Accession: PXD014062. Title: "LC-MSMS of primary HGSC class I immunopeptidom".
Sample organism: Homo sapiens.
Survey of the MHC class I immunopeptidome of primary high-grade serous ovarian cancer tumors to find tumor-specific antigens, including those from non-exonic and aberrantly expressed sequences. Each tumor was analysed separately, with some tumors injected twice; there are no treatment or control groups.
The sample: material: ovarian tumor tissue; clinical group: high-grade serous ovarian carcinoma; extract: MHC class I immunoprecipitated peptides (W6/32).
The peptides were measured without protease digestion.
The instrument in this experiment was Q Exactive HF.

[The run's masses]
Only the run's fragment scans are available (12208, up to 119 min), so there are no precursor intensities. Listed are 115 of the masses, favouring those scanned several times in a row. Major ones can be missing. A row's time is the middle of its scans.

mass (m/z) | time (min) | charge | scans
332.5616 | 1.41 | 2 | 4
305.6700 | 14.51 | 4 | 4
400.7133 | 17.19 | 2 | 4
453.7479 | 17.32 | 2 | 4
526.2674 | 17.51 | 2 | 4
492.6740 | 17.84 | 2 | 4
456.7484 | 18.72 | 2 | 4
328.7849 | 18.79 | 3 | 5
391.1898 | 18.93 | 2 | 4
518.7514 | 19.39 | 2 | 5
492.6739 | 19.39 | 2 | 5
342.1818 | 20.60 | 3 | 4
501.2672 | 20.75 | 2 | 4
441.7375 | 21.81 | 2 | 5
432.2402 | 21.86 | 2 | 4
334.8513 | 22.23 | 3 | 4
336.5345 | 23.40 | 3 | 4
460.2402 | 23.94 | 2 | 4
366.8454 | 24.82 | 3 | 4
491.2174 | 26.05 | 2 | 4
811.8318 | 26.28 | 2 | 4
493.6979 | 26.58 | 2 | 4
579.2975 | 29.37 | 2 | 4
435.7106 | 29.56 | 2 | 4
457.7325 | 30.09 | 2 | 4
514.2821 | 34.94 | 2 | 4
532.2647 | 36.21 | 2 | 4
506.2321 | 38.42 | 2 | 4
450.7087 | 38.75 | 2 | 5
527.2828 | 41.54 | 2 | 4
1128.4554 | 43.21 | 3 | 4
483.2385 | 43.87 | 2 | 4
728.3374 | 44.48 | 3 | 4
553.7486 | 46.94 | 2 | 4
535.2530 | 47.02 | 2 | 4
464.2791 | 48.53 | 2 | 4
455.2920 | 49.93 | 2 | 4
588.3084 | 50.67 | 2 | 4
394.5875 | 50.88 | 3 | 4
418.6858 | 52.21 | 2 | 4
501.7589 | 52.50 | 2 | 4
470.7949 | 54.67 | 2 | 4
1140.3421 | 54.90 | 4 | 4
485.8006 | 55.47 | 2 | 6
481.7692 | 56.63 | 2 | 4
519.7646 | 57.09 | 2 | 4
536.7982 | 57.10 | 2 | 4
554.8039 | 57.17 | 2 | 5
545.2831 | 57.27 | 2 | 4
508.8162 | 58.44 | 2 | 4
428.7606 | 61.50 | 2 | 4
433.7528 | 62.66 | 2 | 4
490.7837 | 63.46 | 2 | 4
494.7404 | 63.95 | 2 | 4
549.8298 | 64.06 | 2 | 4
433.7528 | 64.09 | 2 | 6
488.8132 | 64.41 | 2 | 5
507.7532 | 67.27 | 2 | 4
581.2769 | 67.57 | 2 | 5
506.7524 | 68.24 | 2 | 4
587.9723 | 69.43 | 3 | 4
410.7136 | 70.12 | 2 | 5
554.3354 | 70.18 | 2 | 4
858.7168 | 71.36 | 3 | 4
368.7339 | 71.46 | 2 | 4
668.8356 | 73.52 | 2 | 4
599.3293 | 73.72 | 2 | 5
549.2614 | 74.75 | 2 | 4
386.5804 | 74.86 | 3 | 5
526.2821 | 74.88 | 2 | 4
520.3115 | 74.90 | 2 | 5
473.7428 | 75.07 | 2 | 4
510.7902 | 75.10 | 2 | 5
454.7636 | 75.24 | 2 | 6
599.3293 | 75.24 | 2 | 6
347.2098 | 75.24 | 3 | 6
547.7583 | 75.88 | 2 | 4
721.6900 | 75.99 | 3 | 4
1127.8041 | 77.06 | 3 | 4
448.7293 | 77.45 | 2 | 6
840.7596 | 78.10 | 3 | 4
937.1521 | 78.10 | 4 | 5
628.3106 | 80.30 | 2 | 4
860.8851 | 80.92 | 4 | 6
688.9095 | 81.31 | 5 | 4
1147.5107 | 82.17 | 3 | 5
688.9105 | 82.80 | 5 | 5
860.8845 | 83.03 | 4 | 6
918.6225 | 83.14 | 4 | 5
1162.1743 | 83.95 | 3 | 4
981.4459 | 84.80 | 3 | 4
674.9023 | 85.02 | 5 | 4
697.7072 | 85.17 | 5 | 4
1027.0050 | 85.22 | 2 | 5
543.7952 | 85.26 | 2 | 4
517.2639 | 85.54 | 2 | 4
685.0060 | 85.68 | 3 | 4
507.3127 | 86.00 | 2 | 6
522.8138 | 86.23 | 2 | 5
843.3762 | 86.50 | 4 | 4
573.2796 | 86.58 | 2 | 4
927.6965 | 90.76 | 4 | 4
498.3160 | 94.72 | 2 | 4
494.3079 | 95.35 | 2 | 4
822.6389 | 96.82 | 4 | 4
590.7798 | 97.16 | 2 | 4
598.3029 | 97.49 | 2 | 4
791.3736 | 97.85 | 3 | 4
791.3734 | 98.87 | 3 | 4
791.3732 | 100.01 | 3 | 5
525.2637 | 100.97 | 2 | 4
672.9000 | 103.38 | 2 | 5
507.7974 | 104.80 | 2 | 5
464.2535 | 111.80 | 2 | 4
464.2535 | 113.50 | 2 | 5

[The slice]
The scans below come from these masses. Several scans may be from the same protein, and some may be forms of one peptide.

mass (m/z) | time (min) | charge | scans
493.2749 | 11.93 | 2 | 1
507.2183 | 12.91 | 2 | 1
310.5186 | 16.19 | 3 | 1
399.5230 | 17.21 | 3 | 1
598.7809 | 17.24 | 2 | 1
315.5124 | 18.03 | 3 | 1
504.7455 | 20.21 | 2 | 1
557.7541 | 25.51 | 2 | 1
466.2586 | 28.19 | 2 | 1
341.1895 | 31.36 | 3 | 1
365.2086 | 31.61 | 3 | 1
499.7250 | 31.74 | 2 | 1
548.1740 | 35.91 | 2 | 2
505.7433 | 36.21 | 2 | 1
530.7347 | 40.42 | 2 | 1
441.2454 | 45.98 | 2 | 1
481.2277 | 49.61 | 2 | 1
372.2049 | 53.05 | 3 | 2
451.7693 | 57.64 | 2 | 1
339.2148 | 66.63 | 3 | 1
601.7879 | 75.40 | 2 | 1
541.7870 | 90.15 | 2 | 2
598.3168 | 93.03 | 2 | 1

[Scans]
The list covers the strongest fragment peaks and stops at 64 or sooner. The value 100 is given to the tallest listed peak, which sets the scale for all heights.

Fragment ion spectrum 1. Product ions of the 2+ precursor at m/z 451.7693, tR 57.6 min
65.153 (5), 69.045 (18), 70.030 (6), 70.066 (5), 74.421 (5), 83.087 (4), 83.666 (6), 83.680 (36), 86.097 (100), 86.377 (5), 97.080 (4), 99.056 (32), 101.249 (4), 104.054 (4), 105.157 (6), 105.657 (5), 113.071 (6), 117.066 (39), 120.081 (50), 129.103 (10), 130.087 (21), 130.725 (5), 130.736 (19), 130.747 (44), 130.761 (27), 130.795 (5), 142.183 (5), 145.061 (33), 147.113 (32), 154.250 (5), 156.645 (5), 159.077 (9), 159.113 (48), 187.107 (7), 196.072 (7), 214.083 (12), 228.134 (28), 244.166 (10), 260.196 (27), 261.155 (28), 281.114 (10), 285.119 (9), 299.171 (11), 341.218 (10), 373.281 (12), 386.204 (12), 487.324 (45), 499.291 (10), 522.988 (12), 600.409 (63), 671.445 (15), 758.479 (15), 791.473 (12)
Peak assignments:
* 147.113 = y_1 +K
* 260.196 = y_2 +L
* 373.281 = y_3 +I
* 487.324 = y_4 +N
* 244.166 = y_4++
* 600.409 = y_5 +I
* 671.445 = y_6 +A
* 758.479 = y_7 +S
* 145.061 = b_2 +GS
* 129.103 = y_1-H2O
* 130.087 = y_1-NH3
* 214.083 = b_3-H2O
* 285.119 = b_4-H2O
* 117.066 = a_2
* 159.077 = int SA
* 228.134 = int IN
* 299.171 = int AIN
* 341.218 = int INI
* 386.204 = int SAIN
* 86.097 = L/I immonium
Leading candidate: GSSAINILK, probability 99%
Source protein: Ankyrin repeat domain-containing protein 11 (ANKRD11, Q6UB99)

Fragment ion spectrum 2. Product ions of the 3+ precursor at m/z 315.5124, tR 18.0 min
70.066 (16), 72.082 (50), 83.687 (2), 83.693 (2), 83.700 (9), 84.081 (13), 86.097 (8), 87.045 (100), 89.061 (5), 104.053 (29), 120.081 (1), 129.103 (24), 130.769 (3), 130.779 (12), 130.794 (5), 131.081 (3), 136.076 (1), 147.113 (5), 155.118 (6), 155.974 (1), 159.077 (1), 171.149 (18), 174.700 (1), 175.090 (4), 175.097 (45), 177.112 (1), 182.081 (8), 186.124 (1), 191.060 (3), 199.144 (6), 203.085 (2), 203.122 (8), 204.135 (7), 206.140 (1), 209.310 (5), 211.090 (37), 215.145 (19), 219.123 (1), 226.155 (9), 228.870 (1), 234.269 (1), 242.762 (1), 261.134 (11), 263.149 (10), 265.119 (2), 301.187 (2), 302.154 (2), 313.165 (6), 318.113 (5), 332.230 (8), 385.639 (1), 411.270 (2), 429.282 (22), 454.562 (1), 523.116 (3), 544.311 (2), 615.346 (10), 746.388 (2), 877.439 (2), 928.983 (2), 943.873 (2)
Peak assignments:
* 147.113 = y_1 +K
* 204.135 = y_2 +G
* 332.230 = y_3 +K
* 429.282 = y_4 +P
* 215.145 = y_4++
* 544.311 = y_5 +D
* 615.346 = y_6 +A
* 746.388 = y_7 +M
* 199.144 = b_2 +VV
* 129.103 = y_1-H2O
* 186.124 = y_2-H2O
* 411.270 = y_4-H2O
* 171.149 = a_2
* 302.154 = int VMA
* 318.113 = int MAD
* 70.066 = P immonium
* 72.082 = V immonium
* 84.081 = K-NH3 immonium
* 104.053 = M immonium
Leading candidate: VVMADPKGK, probability 99%
Source protein: Distal membrane-arm assembly complex protein 1 (DMAC1, Q96GE9)

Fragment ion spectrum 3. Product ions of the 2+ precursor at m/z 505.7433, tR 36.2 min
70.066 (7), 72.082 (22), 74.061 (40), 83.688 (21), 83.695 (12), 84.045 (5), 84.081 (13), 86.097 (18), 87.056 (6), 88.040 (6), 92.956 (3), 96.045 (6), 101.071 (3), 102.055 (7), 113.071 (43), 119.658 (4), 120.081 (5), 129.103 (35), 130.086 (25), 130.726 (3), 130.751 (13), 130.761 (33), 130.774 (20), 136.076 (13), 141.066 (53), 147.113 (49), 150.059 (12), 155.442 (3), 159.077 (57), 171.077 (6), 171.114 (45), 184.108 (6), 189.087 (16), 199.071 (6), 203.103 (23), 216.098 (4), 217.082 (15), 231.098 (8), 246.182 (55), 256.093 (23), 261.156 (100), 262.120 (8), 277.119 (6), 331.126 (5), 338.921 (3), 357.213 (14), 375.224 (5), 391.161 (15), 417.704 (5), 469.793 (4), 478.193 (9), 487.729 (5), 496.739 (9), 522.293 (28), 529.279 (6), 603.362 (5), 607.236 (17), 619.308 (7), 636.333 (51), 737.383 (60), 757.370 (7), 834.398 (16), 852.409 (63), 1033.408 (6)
Peak assignments:
* 147.113 = y_1 +K
* 246.182 = y_2 +V
* 375.224 = y_3 +E
* 522.293 = y_4 +F
* 636.333 = y_5 +N
* 737.383 = y_6 +T
* 852.409 = y_7 +D
* 159.077 = b_2 +GT
* 129.103 = y_1-H2O
* 130.086 = y_1-NH3
* 357.213 = y_3-H2O
* 619.308 = y_5-NH3
* 834.398 = y_7-H2O
* 417.704 = y_7-H2O++
* 141.066 = b_2-H2O
* 256.093 = b_3-H2O
* 496.739 = p-H2O++
* 189.087 = int TD-CO
* 199.071 = int TD-H2O
* 216.098 = int TN
* 217.082 = int TD
* 262.120 = int NF
* 277.119 = int FE
* 331.126 = int DTN
* 391.161 = int NFE
* 478.193 = int DTNF
* 72.082 = V immonium
* 74.061 = T immonium
* 84.045 = E-H2O immonium
* 84.081 = K-NH3 immonium
* 87.056 = N immonium
* 88.040 = D immonium
* 102.055 = E immonium
* 120.081 = F immonium
Leading candidate: GTDTNFEVK, probability 99%
Source protein: Phospholipid scramblase 3 (PLSCR3, Q9NRY6)

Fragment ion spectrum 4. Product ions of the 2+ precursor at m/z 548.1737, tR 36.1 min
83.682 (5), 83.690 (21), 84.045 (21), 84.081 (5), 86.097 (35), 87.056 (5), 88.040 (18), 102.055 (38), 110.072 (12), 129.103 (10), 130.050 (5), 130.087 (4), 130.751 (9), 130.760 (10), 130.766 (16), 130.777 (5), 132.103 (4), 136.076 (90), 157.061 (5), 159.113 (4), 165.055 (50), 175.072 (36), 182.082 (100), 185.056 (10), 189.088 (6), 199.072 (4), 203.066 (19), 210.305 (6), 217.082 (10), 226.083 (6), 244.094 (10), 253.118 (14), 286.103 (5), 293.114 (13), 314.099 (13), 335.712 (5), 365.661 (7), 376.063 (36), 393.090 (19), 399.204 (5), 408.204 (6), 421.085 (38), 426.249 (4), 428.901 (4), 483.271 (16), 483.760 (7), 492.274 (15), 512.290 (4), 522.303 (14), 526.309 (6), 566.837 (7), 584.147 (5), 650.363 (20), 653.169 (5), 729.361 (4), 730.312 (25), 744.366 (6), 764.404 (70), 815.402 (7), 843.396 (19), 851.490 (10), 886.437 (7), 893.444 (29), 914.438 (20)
Peak assignments:
* 182.082 = y_1 +Y
* 217.082 = b_2 +SE
* 293.114 = y_2-H2O
* 199.072 = b_2-H2O
* 189.088 = a_2
* 84.045 = E-H2O immonium
* 102.055 = E immonium
* 136.076 = Y immonium
Leading candidate: SECCCASTEY, probability 45%
Source protein: Fibrillin-1 (FBN1, P35555), if the peptide is right

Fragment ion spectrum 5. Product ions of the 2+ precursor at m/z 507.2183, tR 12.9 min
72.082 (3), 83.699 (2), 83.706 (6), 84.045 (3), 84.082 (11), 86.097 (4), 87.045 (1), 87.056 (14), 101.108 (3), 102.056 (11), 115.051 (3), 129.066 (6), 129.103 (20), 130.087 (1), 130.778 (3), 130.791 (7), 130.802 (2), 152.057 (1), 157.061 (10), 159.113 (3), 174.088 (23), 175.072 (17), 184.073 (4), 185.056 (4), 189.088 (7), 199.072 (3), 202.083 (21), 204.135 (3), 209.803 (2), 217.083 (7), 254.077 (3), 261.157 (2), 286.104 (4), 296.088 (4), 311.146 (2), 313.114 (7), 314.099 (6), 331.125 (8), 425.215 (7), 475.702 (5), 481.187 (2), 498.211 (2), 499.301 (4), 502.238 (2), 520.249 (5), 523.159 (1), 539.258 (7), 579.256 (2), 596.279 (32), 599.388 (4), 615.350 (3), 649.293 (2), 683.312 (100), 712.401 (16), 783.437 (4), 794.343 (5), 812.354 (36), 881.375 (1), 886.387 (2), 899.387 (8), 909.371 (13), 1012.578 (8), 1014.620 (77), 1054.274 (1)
Peak assignments:
* 425.215 = y_3 +SRY
* 539.258 = y_4 +N
* 596.279 = y_5 +G
* 683.312 = y_6 +S
* 812.354 = y_7 +E
* 899.387 = y_8 +S
* 202.083 = b_2 +NS
* 331.125 = b_3 +E
* 579.256 = y_5-NH3
* 794.343 = y_7-H2O
* 881.375 = y_8-H2O
* 184.073 = b_2-H2O
* 185.056 = b_2-NH3
* 313.114 = b_3-H2O
* 314.099 = b_3-NH3
* 87.056 = a_1
* 174.088 = a_2
* 498.211 = p-H2O++
* 189.088 = int SE-CO
* 199.072 = int SE-H2O
* 217.083 = int SE
* 84.045 = E-H2O immonium
* 102.056 = E immonium
Leading candidate: NSESGNSRY, probability 99%
Source protein: SH2 domain-containing adapter protein E (SHE, Q5VZ18)

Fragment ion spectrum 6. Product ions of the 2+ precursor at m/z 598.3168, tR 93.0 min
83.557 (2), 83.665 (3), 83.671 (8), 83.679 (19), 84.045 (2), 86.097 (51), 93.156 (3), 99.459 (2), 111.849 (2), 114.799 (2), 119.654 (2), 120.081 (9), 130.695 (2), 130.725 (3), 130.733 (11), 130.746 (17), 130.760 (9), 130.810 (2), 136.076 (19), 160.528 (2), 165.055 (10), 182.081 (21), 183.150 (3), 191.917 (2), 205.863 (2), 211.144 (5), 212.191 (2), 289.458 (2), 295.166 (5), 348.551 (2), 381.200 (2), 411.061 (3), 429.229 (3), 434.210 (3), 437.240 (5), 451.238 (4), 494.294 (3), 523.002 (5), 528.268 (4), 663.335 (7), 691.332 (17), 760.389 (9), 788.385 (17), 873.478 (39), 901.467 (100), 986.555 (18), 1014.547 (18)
Peak assignments:
* 182.081 = y_1 +Y
* 295.166 = y_2 +I
* 528.268 = b_4
* 691.332 = b_5 +Y
* 788.385 = b_6 +P
* 901.467 = b_7 +L
* 451.238 = b_7++
* 1014.547 = b_8 +I
* 663.335 = a_5
* 760.389 = a_6
* 873.478 = a_7
* 986.555 = a_8
* 183.150 = int PL-CO
* 211.144 = int PL
* 84.045 = Q-NH3 immonium
* 86.097 = L/I immonium
* 136.076 = Y immonium
Leading candidate: GRWQYPLIY, probability 99%
Source protein: Sphingosine-1-phosphate phosphatase 1 (SGPP1, Q9BX95)

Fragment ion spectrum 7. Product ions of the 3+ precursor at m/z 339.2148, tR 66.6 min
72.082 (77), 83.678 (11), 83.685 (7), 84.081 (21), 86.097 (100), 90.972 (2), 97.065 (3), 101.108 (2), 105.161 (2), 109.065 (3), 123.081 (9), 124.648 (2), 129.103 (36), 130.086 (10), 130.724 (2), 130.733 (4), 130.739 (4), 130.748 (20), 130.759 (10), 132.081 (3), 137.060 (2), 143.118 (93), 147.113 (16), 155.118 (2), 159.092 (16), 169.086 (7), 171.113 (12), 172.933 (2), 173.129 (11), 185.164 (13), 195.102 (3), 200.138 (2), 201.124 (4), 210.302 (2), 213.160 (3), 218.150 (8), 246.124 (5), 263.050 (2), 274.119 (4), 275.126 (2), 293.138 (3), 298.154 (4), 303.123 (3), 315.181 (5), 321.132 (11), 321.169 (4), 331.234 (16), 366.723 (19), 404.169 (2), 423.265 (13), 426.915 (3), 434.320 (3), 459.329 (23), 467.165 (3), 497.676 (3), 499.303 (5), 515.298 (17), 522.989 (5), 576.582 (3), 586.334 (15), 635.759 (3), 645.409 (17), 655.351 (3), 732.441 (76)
Peak assignments:
* 147.113 = y_1 +K
* 218.150 = y_2 +A
* 331.234 = y_3 +L
* 459.329 = y_4 +K
* 645.409 = y_5 +W
* 732.441 = y_6 +S
* 366.723 = y_6++
* 423.265 = y_7++ +L
* 171.113 = b_2 +AV
* 129.103 = y_1-H2O
* 130.086 = y_1-NH3
* 200.138 = y_2-H2O
* 201.124 = y_2-NH3
* 143.118 = a_2
* 185.164 = int VL-CO
* 213.160 = int VL
* 246.124 = int SW-CO
* 274.119 = int SW
* 315.181 = int WK
* 499.303 = int WKLA
* 515.298 = int LSWK
* 72.082 = V immonium
* 84.081 = K-NH3 immonium
* 86.097 = L/I immonium
* 101.108 = K immonium
* 159.092 = W immonium
Leading candidate: AVLSWKLAK, probability 99%
Source protein: Small integral membrane protein 15 (SMIM15, Q7Z3B0)

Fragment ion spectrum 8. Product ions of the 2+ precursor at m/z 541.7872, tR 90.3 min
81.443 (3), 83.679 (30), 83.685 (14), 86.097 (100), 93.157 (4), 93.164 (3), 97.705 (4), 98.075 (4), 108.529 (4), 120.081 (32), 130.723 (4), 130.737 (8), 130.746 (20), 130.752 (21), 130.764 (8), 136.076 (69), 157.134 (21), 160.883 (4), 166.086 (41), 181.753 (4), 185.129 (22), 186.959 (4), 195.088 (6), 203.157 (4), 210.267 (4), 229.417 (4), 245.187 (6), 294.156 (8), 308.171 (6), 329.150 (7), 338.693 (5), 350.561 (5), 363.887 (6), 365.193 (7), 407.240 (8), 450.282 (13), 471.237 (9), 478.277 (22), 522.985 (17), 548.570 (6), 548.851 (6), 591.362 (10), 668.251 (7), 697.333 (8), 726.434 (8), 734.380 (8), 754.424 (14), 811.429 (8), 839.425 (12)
Peak assignments:
* 166.086 = y_1 +F
* 329.150 = y_2 +Y
* 185.129 = b_2 +IA
* 478.277 = b_5 +VGH
* 591.362 = b_6 +I
* 754.424 = b_7 +Y
* 157.134 = a_2
* 450.282 = a_5
* 726.434 = a_7
* 195.088 = int GH
* 294.156 = int VGH
* 308.171 = int GHI
* 365.193 = int AVGH
* 407.240 = int VGHI
* 471.237 = int GHIY
* 86.097 = L/I immonium
* 120.081 = F immonium
* 136.076 = Y immonium
Leading candidate: IAVGHIYYF, probability 99%
Source protein: Derlin-3 (DERL3, Q96Q80)

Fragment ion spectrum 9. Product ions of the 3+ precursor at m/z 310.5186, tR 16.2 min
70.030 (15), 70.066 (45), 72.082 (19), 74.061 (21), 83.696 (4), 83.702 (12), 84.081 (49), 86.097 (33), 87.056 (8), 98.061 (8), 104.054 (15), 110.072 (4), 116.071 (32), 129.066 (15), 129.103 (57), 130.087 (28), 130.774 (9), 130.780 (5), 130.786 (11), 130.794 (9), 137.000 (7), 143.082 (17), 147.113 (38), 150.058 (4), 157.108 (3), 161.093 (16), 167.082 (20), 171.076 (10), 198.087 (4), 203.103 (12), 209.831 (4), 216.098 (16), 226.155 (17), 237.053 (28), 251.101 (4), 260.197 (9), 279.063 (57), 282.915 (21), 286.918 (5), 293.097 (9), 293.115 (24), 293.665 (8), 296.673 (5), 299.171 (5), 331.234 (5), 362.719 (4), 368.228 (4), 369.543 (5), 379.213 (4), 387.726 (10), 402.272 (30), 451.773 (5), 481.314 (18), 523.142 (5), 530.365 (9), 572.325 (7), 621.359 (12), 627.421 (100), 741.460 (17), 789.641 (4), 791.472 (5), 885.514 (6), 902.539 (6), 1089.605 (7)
Peak assignments:
* 147.113 = y_1 +K
* 74.061 = y_1++
* 260.197 = y_2 +L
* 331.234 = y_3 +A
* 402.272 = y_4 +A
* 530.365 = y_5 +K
* 627.421 = y_6 +P
* 741.460 = y_7 +N
* 129.103 = y_1-H2O
* 130.087 = y_1-NH3
* 362.719 = y_7-NH3++
* 171.076 = b_2-H2O
* 161.093 = a_2
* 368.228 = int PKAA
* 481.314 = int PKAAL
* 70.066 = P immonium
* 84.081 = K-NH3 immonium
* 86.097 = L/I immonium
* 87.056 = N immonium
Leading candidate: STNPKAALK, probability 99%
Source protein: Regulation of nuclear pre-mRNA domain-containing protein 2 (RPRD2, Q5VT52)

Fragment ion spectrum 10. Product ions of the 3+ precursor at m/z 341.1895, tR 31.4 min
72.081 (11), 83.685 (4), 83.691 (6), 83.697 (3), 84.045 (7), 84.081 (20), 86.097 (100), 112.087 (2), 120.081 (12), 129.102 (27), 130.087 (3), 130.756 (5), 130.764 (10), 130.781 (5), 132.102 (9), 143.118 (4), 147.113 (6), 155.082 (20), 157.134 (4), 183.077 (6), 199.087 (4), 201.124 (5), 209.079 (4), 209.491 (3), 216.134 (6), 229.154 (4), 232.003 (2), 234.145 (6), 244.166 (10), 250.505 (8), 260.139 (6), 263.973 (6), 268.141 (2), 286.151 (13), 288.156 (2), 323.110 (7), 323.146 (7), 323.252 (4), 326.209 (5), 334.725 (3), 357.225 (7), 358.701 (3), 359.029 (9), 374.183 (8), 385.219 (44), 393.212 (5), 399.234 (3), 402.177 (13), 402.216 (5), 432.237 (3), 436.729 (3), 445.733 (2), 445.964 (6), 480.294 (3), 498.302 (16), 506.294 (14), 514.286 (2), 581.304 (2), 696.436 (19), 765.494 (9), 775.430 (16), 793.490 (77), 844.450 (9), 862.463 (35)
Peak assignments: nothing assigned
Leading candidate: unidentified

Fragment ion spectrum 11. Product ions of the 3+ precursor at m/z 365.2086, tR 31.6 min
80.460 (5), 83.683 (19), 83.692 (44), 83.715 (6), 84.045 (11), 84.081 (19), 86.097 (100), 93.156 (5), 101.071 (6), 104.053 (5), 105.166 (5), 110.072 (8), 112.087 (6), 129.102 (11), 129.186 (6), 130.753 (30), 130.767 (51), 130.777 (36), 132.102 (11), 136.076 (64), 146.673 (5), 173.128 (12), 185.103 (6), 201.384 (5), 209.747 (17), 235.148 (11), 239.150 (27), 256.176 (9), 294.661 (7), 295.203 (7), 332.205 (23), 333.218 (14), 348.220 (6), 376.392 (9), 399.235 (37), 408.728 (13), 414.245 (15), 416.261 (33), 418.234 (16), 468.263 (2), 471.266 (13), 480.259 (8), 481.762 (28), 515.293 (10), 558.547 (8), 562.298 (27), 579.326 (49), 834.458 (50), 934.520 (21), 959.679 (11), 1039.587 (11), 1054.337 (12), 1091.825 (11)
Peak assignments:
* 132.102 = y_1 +L
* 416.261 = y_3 +RQ
* 579.326 = y_4 +Y
* 256.176 = b_2 +VR
* 414.245 = b_4 +TG
* 515.293 = b_5 +T
* 834.458 = b_7 +YR
* 481.762 = b_8++ +Q
* 399.235 = y_3-NH3
* 562.298 = y_4-NH3
* 239.150 = b_2-NH3
* 408.728 = b_7-H2O++
* 84.045 = Q-NH3 immonium
* 86.097 = L/I immonium
* 101.071 = Q immonium
* 112.087 = R-NH3 immonium
* 136.076 = Y immonium
Leading candidate: VRTGTYRQL, probability 99%
Source protein: Tubulin alpha-1A chain (TUBA1A, Q71U36) (or a close relative)

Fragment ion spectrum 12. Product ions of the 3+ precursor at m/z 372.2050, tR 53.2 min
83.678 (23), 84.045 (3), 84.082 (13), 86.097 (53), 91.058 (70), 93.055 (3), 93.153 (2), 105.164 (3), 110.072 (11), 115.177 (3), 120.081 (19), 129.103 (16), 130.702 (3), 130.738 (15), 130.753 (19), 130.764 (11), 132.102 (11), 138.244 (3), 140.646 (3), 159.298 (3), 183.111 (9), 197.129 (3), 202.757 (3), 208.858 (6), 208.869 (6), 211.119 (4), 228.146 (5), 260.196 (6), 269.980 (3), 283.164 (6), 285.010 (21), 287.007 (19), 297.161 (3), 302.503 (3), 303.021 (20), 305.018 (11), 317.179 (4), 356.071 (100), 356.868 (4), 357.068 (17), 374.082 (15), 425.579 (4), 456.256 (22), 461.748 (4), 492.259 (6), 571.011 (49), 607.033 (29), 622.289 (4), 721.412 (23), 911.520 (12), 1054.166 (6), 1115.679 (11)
Peak assignments:
* 132.102 = y_1 +L
* 228.146 = b_2 +AR
* 456.256 = b_4 +LD
* 297.161 = b_5++ +H
* 721.412 = b_6 +K
* 492.259 = b_8++ +FD
* 211.119 = b_2-NH3
* 84.082 = K-NH3 immonium
* 86.097 = L/I immonium
* 110.072 = H immonium
* 120.081 = F immonium
Leading candidate: ARLDHKFDL, probability 99%
Source protein: Tubulin alpha-1A chain (TUBA1A, Q71U36) (or a close relative)

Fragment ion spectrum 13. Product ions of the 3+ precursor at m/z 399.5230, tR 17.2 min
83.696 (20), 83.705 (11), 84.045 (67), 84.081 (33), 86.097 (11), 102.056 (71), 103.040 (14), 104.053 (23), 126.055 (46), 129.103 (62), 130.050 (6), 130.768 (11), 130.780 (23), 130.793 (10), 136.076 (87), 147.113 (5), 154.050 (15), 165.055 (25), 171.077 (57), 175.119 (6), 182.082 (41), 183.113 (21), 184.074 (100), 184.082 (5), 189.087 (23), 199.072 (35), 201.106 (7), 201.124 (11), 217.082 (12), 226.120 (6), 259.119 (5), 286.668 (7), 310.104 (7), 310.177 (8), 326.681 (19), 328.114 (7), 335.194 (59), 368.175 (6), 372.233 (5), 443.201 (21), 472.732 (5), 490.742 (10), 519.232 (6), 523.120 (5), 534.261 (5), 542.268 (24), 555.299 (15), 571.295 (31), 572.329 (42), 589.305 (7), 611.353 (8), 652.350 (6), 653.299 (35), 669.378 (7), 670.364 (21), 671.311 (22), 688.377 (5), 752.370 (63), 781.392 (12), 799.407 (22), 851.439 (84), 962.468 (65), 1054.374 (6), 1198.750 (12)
Peak assignments:
* 182.082 = y_1 +Y
* 310.177 = y_2 +K
* 752.370 = y_6
* 851.439 = y_7 +V
* 490.742 = y_8++ +E
* 534.261 = y_9++ +S
* 217.082 = b_2 +ES
* 368.175 = y_6-NH3++
* 962.468 = y_8-H2O
* 199.072 = b_2-H2O
* 328.114 = b_3-H2O
* 102.056 = a_1
* 189.087 = a_2
* 443.201 = int NRGD
* 84.045 = E-H2O immonium
* 84.081 = K-NH3 immonium
* 136.076 = Y immonium
Leading candidate: ESEVNRGDKY, probability 99%
Source protein: Kinesin-1 heavy chain (KIF5B, P33176)

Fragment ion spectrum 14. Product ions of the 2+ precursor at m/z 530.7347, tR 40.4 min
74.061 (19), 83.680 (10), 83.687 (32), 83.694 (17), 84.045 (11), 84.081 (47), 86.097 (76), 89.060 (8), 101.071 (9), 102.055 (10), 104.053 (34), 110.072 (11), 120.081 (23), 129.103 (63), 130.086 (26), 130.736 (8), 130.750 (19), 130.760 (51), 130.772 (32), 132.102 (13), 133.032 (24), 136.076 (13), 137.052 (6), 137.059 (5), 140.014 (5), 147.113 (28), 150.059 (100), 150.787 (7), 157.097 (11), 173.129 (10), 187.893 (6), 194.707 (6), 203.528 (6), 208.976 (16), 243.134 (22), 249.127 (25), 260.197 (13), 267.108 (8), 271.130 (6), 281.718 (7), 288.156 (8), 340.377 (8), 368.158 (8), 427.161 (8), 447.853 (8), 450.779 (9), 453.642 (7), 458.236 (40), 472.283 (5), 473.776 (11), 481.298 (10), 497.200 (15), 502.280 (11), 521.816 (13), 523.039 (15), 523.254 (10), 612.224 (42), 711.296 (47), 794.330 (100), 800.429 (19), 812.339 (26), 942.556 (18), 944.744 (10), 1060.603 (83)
Peak assignments:
* 150.059 = y_1 +M
* 249.127 = y_2 +V
* 368.158 = b_3 +TEH
* 497.200 = b_4 +E
* 612.224 = b_5 +D
* 711.296 = b_6 +V
* 812.339 = b_7 +T
* 794.330 = b_7-H2O
* 74.061 = a_1
* 84.045 = E-H2O immonium
* 102.055 = E immonium
* 104.053 = M immonium
* 110.072 = H immonium
Leading candidate: TEHEDVTVM, probability 99%
Source protein: Inositol 1,4,5-trisphosphate-gated calcium channel ITPR2 (ITPR2, Q14571)

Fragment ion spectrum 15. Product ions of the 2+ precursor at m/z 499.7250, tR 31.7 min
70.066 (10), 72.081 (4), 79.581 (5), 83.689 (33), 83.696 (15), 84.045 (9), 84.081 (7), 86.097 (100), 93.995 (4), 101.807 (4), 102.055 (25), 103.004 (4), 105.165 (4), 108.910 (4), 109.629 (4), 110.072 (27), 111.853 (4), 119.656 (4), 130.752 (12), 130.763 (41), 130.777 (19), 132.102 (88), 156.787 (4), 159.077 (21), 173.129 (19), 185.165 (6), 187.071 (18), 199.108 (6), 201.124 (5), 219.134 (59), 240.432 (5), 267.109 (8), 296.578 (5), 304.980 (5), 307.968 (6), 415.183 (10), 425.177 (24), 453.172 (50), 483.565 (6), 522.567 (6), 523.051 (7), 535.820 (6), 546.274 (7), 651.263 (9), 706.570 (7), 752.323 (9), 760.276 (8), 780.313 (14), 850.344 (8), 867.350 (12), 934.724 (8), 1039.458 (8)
Peak assignments:
* 132.102 = y_1 +L
* 219.134 = y_2 +S
* 546.274 = y_5 +PTE
* 187.071 = b_2 +GE
* 453.172 = b_4 +EH
* 651.263 = b_6 +PT
* 780.313 = b_7 +E
* 867.350 = b_8 +S
* 201.124 = y_2-H2O
* 425.177 = b_8-H2O++
* 159.077 = a_2
* 752.323 = a_7
* 199.108 = int PT
* 267.109 = int EH
* 415.183 = int PTES
* 70.066 = P immonium
* 84.045 = E-H2O immonium
* 86.097 = L/I immonium
* 102.055 = E immonium
* 110.072 = H immonium
Leading candidate: GEEHPTESL, probability 99%
Source protein: Sushi, nidogen and EGF-like domain-containing protein 1 (SNED1, Q8TER0)

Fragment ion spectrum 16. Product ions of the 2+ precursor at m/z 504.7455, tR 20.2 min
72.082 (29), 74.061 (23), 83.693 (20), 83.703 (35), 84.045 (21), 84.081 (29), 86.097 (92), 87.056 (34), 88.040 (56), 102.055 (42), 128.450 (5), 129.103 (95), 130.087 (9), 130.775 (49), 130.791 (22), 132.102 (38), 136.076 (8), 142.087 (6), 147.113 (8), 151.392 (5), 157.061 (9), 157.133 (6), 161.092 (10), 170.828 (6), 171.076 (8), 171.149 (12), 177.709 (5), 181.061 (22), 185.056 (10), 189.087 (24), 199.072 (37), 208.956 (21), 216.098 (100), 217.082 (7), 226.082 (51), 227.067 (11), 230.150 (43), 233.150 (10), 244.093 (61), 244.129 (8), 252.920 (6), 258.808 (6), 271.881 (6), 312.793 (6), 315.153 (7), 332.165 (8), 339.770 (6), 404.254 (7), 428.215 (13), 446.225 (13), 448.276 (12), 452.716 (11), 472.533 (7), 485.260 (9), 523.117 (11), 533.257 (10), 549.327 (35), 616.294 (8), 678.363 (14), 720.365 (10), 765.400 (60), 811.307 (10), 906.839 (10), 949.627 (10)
Peak assignments:
* 132.102 = y_1 +L
* 233.150 = y_2 +T
* 448.276 = y_4 +KS
* 549.327 = y_5 +T
* 678.363 = y_6 +E
* 765.400 = y_7 +S
* 244.093 = b_2 +NE
* 226.082 = b_2-H2O
* 227.067 = b_2-NH3
* 87.056 = a_1
* 216.098 = a_2
* 446.225 = int SETK
* 74.061 = T immonium
* 84.045 = E-H2O immonium
* 84.081 = K-NH3 immonium
* 86.097 = L/I immonium
* 102.055 = E immonium
Leading candidate: NESETKSTL, probability 99%
Source protein: Kinesin-1 heavy chain (KIF5B, P33176)

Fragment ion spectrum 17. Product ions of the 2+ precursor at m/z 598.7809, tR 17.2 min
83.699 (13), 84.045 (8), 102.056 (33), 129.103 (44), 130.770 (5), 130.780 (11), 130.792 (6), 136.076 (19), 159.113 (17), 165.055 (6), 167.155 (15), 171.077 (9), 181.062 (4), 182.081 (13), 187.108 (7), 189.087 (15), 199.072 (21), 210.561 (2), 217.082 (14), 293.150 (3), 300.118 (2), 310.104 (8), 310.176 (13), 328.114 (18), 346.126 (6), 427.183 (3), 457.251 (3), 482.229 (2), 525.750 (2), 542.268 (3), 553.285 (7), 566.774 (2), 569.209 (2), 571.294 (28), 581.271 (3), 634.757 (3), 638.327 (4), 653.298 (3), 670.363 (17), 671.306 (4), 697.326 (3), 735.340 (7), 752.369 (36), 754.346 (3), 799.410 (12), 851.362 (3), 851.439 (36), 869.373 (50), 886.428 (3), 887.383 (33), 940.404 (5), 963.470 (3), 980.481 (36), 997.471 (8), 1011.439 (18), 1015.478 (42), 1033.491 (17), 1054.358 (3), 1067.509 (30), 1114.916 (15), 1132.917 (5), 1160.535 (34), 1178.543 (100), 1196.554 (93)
Same neutral mass as scan 13, at another charge and at about the same time. Shared peaks include scan 13's b_2, y_1, y_2, y_6 and y_7.
Peak assignments:
* 182.081 = y_1 +Y
* 310.176 = y_2 +K
* 482.229 = y_4 +GD
* 638.327 = y_5 +R
* 752.369 = y_6 +N
* 851.439 = y_7 +V
* 980.481 = y_8 +E
* 1067.509 = y_9 +S
* 217.082 = b_2 +ES
* 346.126 = b_3 +E
* 887.383 = b_8
* 1015.478 = b_9 +K
* 293.150 = y_2-NH3
* 735.340 = y_6-NH3
* 525.750 = y_9-NH3++
* 199.072 = b_2-H2O
* 328.114 = b_3-H2O
* 427.183 = b_4-H2O
* 697.326 = b_6-H2O
* 754.346 = b_7-H2O
* 869.373 = b_8-H2O
* 997.471 = b_9-H2O
* 102.056 = a_1
* 189.087 = a_2
* 1196.554 = p
* 457.251 = int RGDK
* 84.045 = E-H2O immonium
* 136.076 = Y immonium
Leading candidate: ESEVNRGDKY, probability 99%
Source protein: Kinesin-1 heavy chain (KIF5B, P33176)

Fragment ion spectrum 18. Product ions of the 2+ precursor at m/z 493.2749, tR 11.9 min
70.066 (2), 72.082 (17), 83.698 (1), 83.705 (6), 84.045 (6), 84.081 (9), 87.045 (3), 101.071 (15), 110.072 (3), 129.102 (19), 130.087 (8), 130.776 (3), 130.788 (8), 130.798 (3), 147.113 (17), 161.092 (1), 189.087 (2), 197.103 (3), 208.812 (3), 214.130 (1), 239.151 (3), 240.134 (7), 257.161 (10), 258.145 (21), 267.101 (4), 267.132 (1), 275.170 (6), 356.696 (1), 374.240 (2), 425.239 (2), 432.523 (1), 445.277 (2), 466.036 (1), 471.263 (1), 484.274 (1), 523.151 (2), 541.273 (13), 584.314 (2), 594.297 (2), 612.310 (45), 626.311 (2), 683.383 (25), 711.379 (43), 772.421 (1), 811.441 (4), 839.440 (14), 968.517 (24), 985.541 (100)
Peak assignments:
* 147.113 = y_1 +K
* 275.170 = y_2 +Q
* 374.240 = y_3 +V
* 445.277 = y_4 +A
* 772.421 = y_7 +TPE
* 214.130 = b_2 +GR
* 541.273 = b_5 +TPE
* 612.310 = b_6 +A
* 711.379 = b_7 +V
* 839.440 = b_8 +Q
* 129.102 = y_1-H2O
* 130.087 = y_1-NH3
* 257.161 = y_2-H2O
* 258.145 = y_2-NH3
* 197.103 = b_2-NH3
* 594.297 = b_6-H2O
* 584.314 = a_6
* 683.383 = a_7
* 811.441 = a_8
* 484.274 = p-H2O++
* 985.541 = p
* 70.066 = P immonium
* 72.082 = V immonium
* 84.045 = E-H2O immonium
* 84.081 = K-NH3 immonium
* 101.071 = Q immonium
Leading candidate: GRTPEAVQK, probability 99%
Source protein: Fatty acid synthase (FASN, P49327)

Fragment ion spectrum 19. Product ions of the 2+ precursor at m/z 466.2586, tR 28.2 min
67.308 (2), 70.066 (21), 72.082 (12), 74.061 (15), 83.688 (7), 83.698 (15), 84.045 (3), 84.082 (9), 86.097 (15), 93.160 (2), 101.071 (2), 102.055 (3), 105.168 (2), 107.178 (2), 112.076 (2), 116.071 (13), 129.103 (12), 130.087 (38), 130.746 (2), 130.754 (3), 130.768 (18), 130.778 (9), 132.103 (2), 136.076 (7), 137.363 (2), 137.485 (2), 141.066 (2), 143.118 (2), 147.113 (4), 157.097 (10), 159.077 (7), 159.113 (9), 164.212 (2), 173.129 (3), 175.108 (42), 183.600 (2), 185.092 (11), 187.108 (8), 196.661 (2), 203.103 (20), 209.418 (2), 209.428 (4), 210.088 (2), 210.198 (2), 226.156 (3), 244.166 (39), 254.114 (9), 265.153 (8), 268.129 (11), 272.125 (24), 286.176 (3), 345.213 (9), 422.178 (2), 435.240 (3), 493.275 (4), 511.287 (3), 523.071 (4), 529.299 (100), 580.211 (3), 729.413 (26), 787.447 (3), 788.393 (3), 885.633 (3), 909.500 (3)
Peak assignments:
* 147.113 = y_1 +K
* 244.166 = y_2 +P
* 345.213 = y_3 +T
* 529.299 = y_5 +PS
* 265.153 = y_5++
* 729.413 = y_7 +SI
* 203.103 = b_2 +TT
* 129.103 = y_1-H2O
* 130.087 = y_1-NH3
* 226.156 = y_2-H2O
* 511.287 = y_5-H2O
* 185.092 = b_2-H2O
* 272.125 = b_3-H2O
* 74.061 = a_1
* 175.108 = a_2
* 70.066 = P immonium
* 84.082 = K-NH3 immonium
* 86.097 = L/I immonium
Leading candidate: TTSIPSTPK, probability 99%
Source protein: Target of Nesh-SH3 (ABI3BP, Q7Z7G0)

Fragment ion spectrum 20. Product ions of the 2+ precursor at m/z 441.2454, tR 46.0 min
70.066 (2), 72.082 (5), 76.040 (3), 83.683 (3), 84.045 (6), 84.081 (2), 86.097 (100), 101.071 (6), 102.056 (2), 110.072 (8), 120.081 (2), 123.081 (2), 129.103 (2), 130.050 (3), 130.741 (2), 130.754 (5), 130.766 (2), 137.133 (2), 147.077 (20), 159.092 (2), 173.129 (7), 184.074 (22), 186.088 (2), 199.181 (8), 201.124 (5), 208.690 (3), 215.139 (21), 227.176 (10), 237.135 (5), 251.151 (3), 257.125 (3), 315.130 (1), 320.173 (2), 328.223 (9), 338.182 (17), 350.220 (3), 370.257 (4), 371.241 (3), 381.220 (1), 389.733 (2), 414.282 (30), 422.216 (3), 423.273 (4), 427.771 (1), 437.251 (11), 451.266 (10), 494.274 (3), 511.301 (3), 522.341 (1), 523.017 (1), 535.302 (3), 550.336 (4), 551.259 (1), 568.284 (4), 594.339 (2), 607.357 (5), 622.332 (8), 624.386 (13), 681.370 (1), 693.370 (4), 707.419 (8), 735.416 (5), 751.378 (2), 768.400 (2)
Peak assignments:
* 76.040 = y_1 +G
* 147.077 = y_2 +A
* 568.284 = y_6
* 681.370 = y_7 +I
* 768.400 = y_8 +S
* 201.124 = b_2 +IS
* 451.266 = b_4 +IH
* 550.336 = b_5 +V
* 607.357 = b_6 +G
* 735.416 = b_7 +Q
* 257.125 = y_3-H2O
* 315.130 = y_4-NH3
* 551.259 = y_6-NH3
* 751.378 = y_8-NH3
* 173.129 = a_2
* 423.273 = a_4
* 522.341 = a_5
* 707.419 = a_7
* 186.088 = int GQ
* 237.135 = int HV
* 251.151 = int IH
* 320.173 = int SIH-H2O
* 338.182 = int SIH
* 350.220 = int IHV
* 422.216 = int HVGQ
* 437.251 = int SIHV
* 72.082 = V immonium
* 84.045 = Q-NH3 immonium
* 86.097 = L/I immonium
* 101.071 = Q immonium
* 110.072 = H immonium
Leading candidate: ISIHVGQAG, probability 99%
Source protein: Tubulin alpha-1A chain (TUBA1A, Q71U36) (or a close relative)

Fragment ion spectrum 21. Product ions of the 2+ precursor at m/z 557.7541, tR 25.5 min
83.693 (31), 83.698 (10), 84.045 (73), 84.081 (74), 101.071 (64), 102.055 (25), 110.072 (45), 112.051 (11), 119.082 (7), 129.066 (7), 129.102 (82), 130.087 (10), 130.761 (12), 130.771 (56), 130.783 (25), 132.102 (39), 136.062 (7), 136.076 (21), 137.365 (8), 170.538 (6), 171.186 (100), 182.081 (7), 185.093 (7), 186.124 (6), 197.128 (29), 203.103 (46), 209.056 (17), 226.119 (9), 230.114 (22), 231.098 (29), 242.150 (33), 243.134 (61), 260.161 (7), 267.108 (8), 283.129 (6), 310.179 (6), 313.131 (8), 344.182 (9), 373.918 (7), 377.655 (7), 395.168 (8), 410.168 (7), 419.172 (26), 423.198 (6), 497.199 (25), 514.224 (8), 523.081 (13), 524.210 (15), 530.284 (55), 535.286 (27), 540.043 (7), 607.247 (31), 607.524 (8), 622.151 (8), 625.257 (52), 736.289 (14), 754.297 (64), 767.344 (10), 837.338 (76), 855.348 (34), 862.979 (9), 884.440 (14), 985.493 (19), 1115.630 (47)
Peak assignments:
* 132.102 = y_1 +L
* 260.161 = y_2 +Q
* 231.098 = b_2 +TE
* 497.199 = b_4 +EH
* 625.257 = b_5 +Q
* 313.131 = b_5++
* 754.297 = b_6 +E
* 377.655 = b_6++
* 855.348 = b_7 +T
* 242.150 = y_2-H2O
* 243.134 = y_2-NH3
* 344.182 = y_3-NH3
* 607.247 = b_5-H2O
* 736.289 = b_6-H2O
* 837.338 = b_7-H2O
* 419.172 = b_7-H2O++
* 203.103 = a_2
* 395.168 = int EHQ
* 524.210 = int EEHQ
* 84.045 = E-H2O immonium
* 101.071 = Q immonium
* 102.055 = E immonium
* 110.072 = H immonium
Leading candidate: TEEHQETQL, probability 99%
Source protein: CMP-N-acetylneuraminate-poly-alpha-2,8-sialyltransferase (ST8SIA4, Q92187)

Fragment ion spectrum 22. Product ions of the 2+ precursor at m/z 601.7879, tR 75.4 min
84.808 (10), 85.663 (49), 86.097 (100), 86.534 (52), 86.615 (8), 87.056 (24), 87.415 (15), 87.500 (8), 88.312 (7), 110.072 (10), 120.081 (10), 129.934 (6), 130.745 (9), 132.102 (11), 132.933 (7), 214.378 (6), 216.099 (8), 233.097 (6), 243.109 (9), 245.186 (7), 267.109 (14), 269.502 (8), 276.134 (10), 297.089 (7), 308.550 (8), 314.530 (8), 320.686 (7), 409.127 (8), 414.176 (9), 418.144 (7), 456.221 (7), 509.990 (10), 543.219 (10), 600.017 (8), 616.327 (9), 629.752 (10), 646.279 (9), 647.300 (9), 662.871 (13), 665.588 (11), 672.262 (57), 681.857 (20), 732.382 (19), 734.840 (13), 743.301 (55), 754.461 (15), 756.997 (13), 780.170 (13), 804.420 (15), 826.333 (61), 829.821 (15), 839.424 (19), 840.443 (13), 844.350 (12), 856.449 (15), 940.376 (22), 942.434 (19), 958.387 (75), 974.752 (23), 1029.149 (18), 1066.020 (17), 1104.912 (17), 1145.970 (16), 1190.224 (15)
Peak assignments:
* 132.102 = y_1 +L
* 245.186 = y_2 +L
* 267.109 = b_2 +HE
* 414.176 = b_3 +F
* 543.219 = b_4 +E
* 672.262 = b_5 +E
* 743.301 = b_6 +A
* 844.350 = b_7 +T
* 958.387 = b_8 +N
* 826.333 = b_7-H2O
* 940.376 = b_8-H2O
* 216.099 = int TN
* 86.097 = L/I immonium
* 87.056 = N immonium
* 110.072 = H immonium
* 120.081 = F immonium
Leading candidate: HEFEEATNLL, probability 99%
Source protein: Protein YIPF2 (YIPF2, Q9BWQ6)

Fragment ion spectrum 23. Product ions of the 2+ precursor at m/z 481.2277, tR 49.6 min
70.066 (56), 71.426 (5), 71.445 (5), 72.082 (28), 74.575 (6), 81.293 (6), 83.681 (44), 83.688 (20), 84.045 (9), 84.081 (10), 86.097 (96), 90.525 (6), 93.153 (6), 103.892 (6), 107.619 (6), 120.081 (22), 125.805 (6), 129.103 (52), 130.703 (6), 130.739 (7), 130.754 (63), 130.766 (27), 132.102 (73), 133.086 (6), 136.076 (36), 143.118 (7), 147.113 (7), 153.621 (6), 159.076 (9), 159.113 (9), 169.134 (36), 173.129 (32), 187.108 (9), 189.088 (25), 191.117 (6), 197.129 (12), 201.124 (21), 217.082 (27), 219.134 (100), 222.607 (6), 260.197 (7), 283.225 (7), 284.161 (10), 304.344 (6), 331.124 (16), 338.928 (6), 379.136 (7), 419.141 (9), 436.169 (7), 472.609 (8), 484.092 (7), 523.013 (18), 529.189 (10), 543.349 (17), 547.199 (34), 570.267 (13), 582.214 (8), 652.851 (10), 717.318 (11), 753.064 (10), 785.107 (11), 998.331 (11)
Peak assignments:
* 132.102 = y_1 +L
* 219.134 = y_2 +S
* 217.082 = b_2 +SE
* 419.141 = b_4 +SD
* 547.199 = b_5 +Q
* 201.124 = y_2-H2O
* 529.189 = b_5-H2O
* 189.088 = a_2
* 159.113 = int VS-CO
* 169.134 = int PV-CO
* 187.108 = int VS
* 197.129 = int PV
* 284.161 = int PVS
* 331.124 = int SDQ
* 70.066 = P immonium
* 72.082 = V immonium
* 84.045 = E-H2O immonium
* 86.097 = L/I immonium
Leading candidate: SESDQPVSL, probability 99%
Source protein: Nuclear receptor-interacting protein 1 (NRIP1, P48552)

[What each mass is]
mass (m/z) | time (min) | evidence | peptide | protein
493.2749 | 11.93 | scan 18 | GRTPEAVQK | FASN
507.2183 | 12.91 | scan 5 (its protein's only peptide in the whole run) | NSESGNSRY | SHE (rests on one peptide)
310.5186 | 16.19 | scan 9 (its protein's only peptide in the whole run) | STNPKAALK | RPRD2 (rests on one peptide)
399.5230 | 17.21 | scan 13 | ESEVNRGDKY | KIF5B
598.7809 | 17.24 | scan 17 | ESEVNRGDKY | KIF5B
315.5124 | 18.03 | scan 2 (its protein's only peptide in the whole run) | VVMADPKGK | DMAC1 (rests on one peptide)
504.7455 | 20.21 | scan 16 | NESETKSTL | KIF5B
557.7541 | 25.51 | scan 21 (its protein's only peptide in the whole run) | TEEHQETQL | ST8SIA4 (rests on one peptide)
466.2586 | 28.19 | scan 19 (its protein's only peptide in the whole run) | TTSIPSTPK | ABI3BP (rests on one peptide)
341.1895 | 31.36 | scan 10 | unlabelled | -
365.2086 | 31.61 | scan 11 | VRTGTYRQL | TUBA1A (or a close relative)
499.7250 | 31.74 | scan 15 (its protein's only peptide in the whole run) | GEEHPTESL | SNED1 (rests on one peptide)
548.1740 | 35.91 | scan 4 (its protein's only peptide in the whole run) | SECCCASTEY (only a guess) | FBN1, if the peptide is right (rests on one peptide)
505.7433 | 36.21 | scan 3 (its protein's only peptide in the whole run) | GTDTNFEVK | PLSCR3 (rests on one peptide)
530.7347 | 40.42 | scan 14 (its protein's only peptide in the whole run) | TEHEDVTVM | ITPR2 (rests on one peptide)
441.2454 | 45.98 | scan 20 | ISIHVGQAG | TUBA1A (or a close relative)
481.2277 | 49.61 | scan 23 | SESDQPVSL | NRIP1
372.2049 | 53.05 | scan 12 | ARLDHKFDL | TUBA1A (or a close relative)
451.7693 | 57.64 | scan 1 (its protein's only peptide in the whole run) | GSSAINILK | ANKRD11 (rests on one peptide)
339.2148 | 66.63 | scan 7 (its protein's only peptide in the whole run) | AVLSWKLAK | SMIM15 (rests on one peptide)
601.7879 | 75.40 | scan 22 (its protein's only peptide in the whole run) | HEFEEATNLL | YIPF2 (rests on one peptide)
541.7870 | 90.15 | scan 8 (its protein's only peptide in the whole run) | IAVGHIYYF | DERL3 (rests on one peptide)
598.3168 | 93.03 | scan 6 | GRWQYPLIY | SGPP1

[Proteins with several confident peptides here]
- Scans 11, 12 and 20: 3 peptides of Tubulin alpha-1A chain (TUBA1A, Q71U36). These scans cover residues 5-13, 78-86 and 389-397 of its 451 residues. Each could also come from a close relative.
- Scans 13, 16 and 17: 2 peptides of Kinesin-1 heavy chain (KIF5B, P33176). These scans cover residues 20-29 and 308-316 of its 963 residues.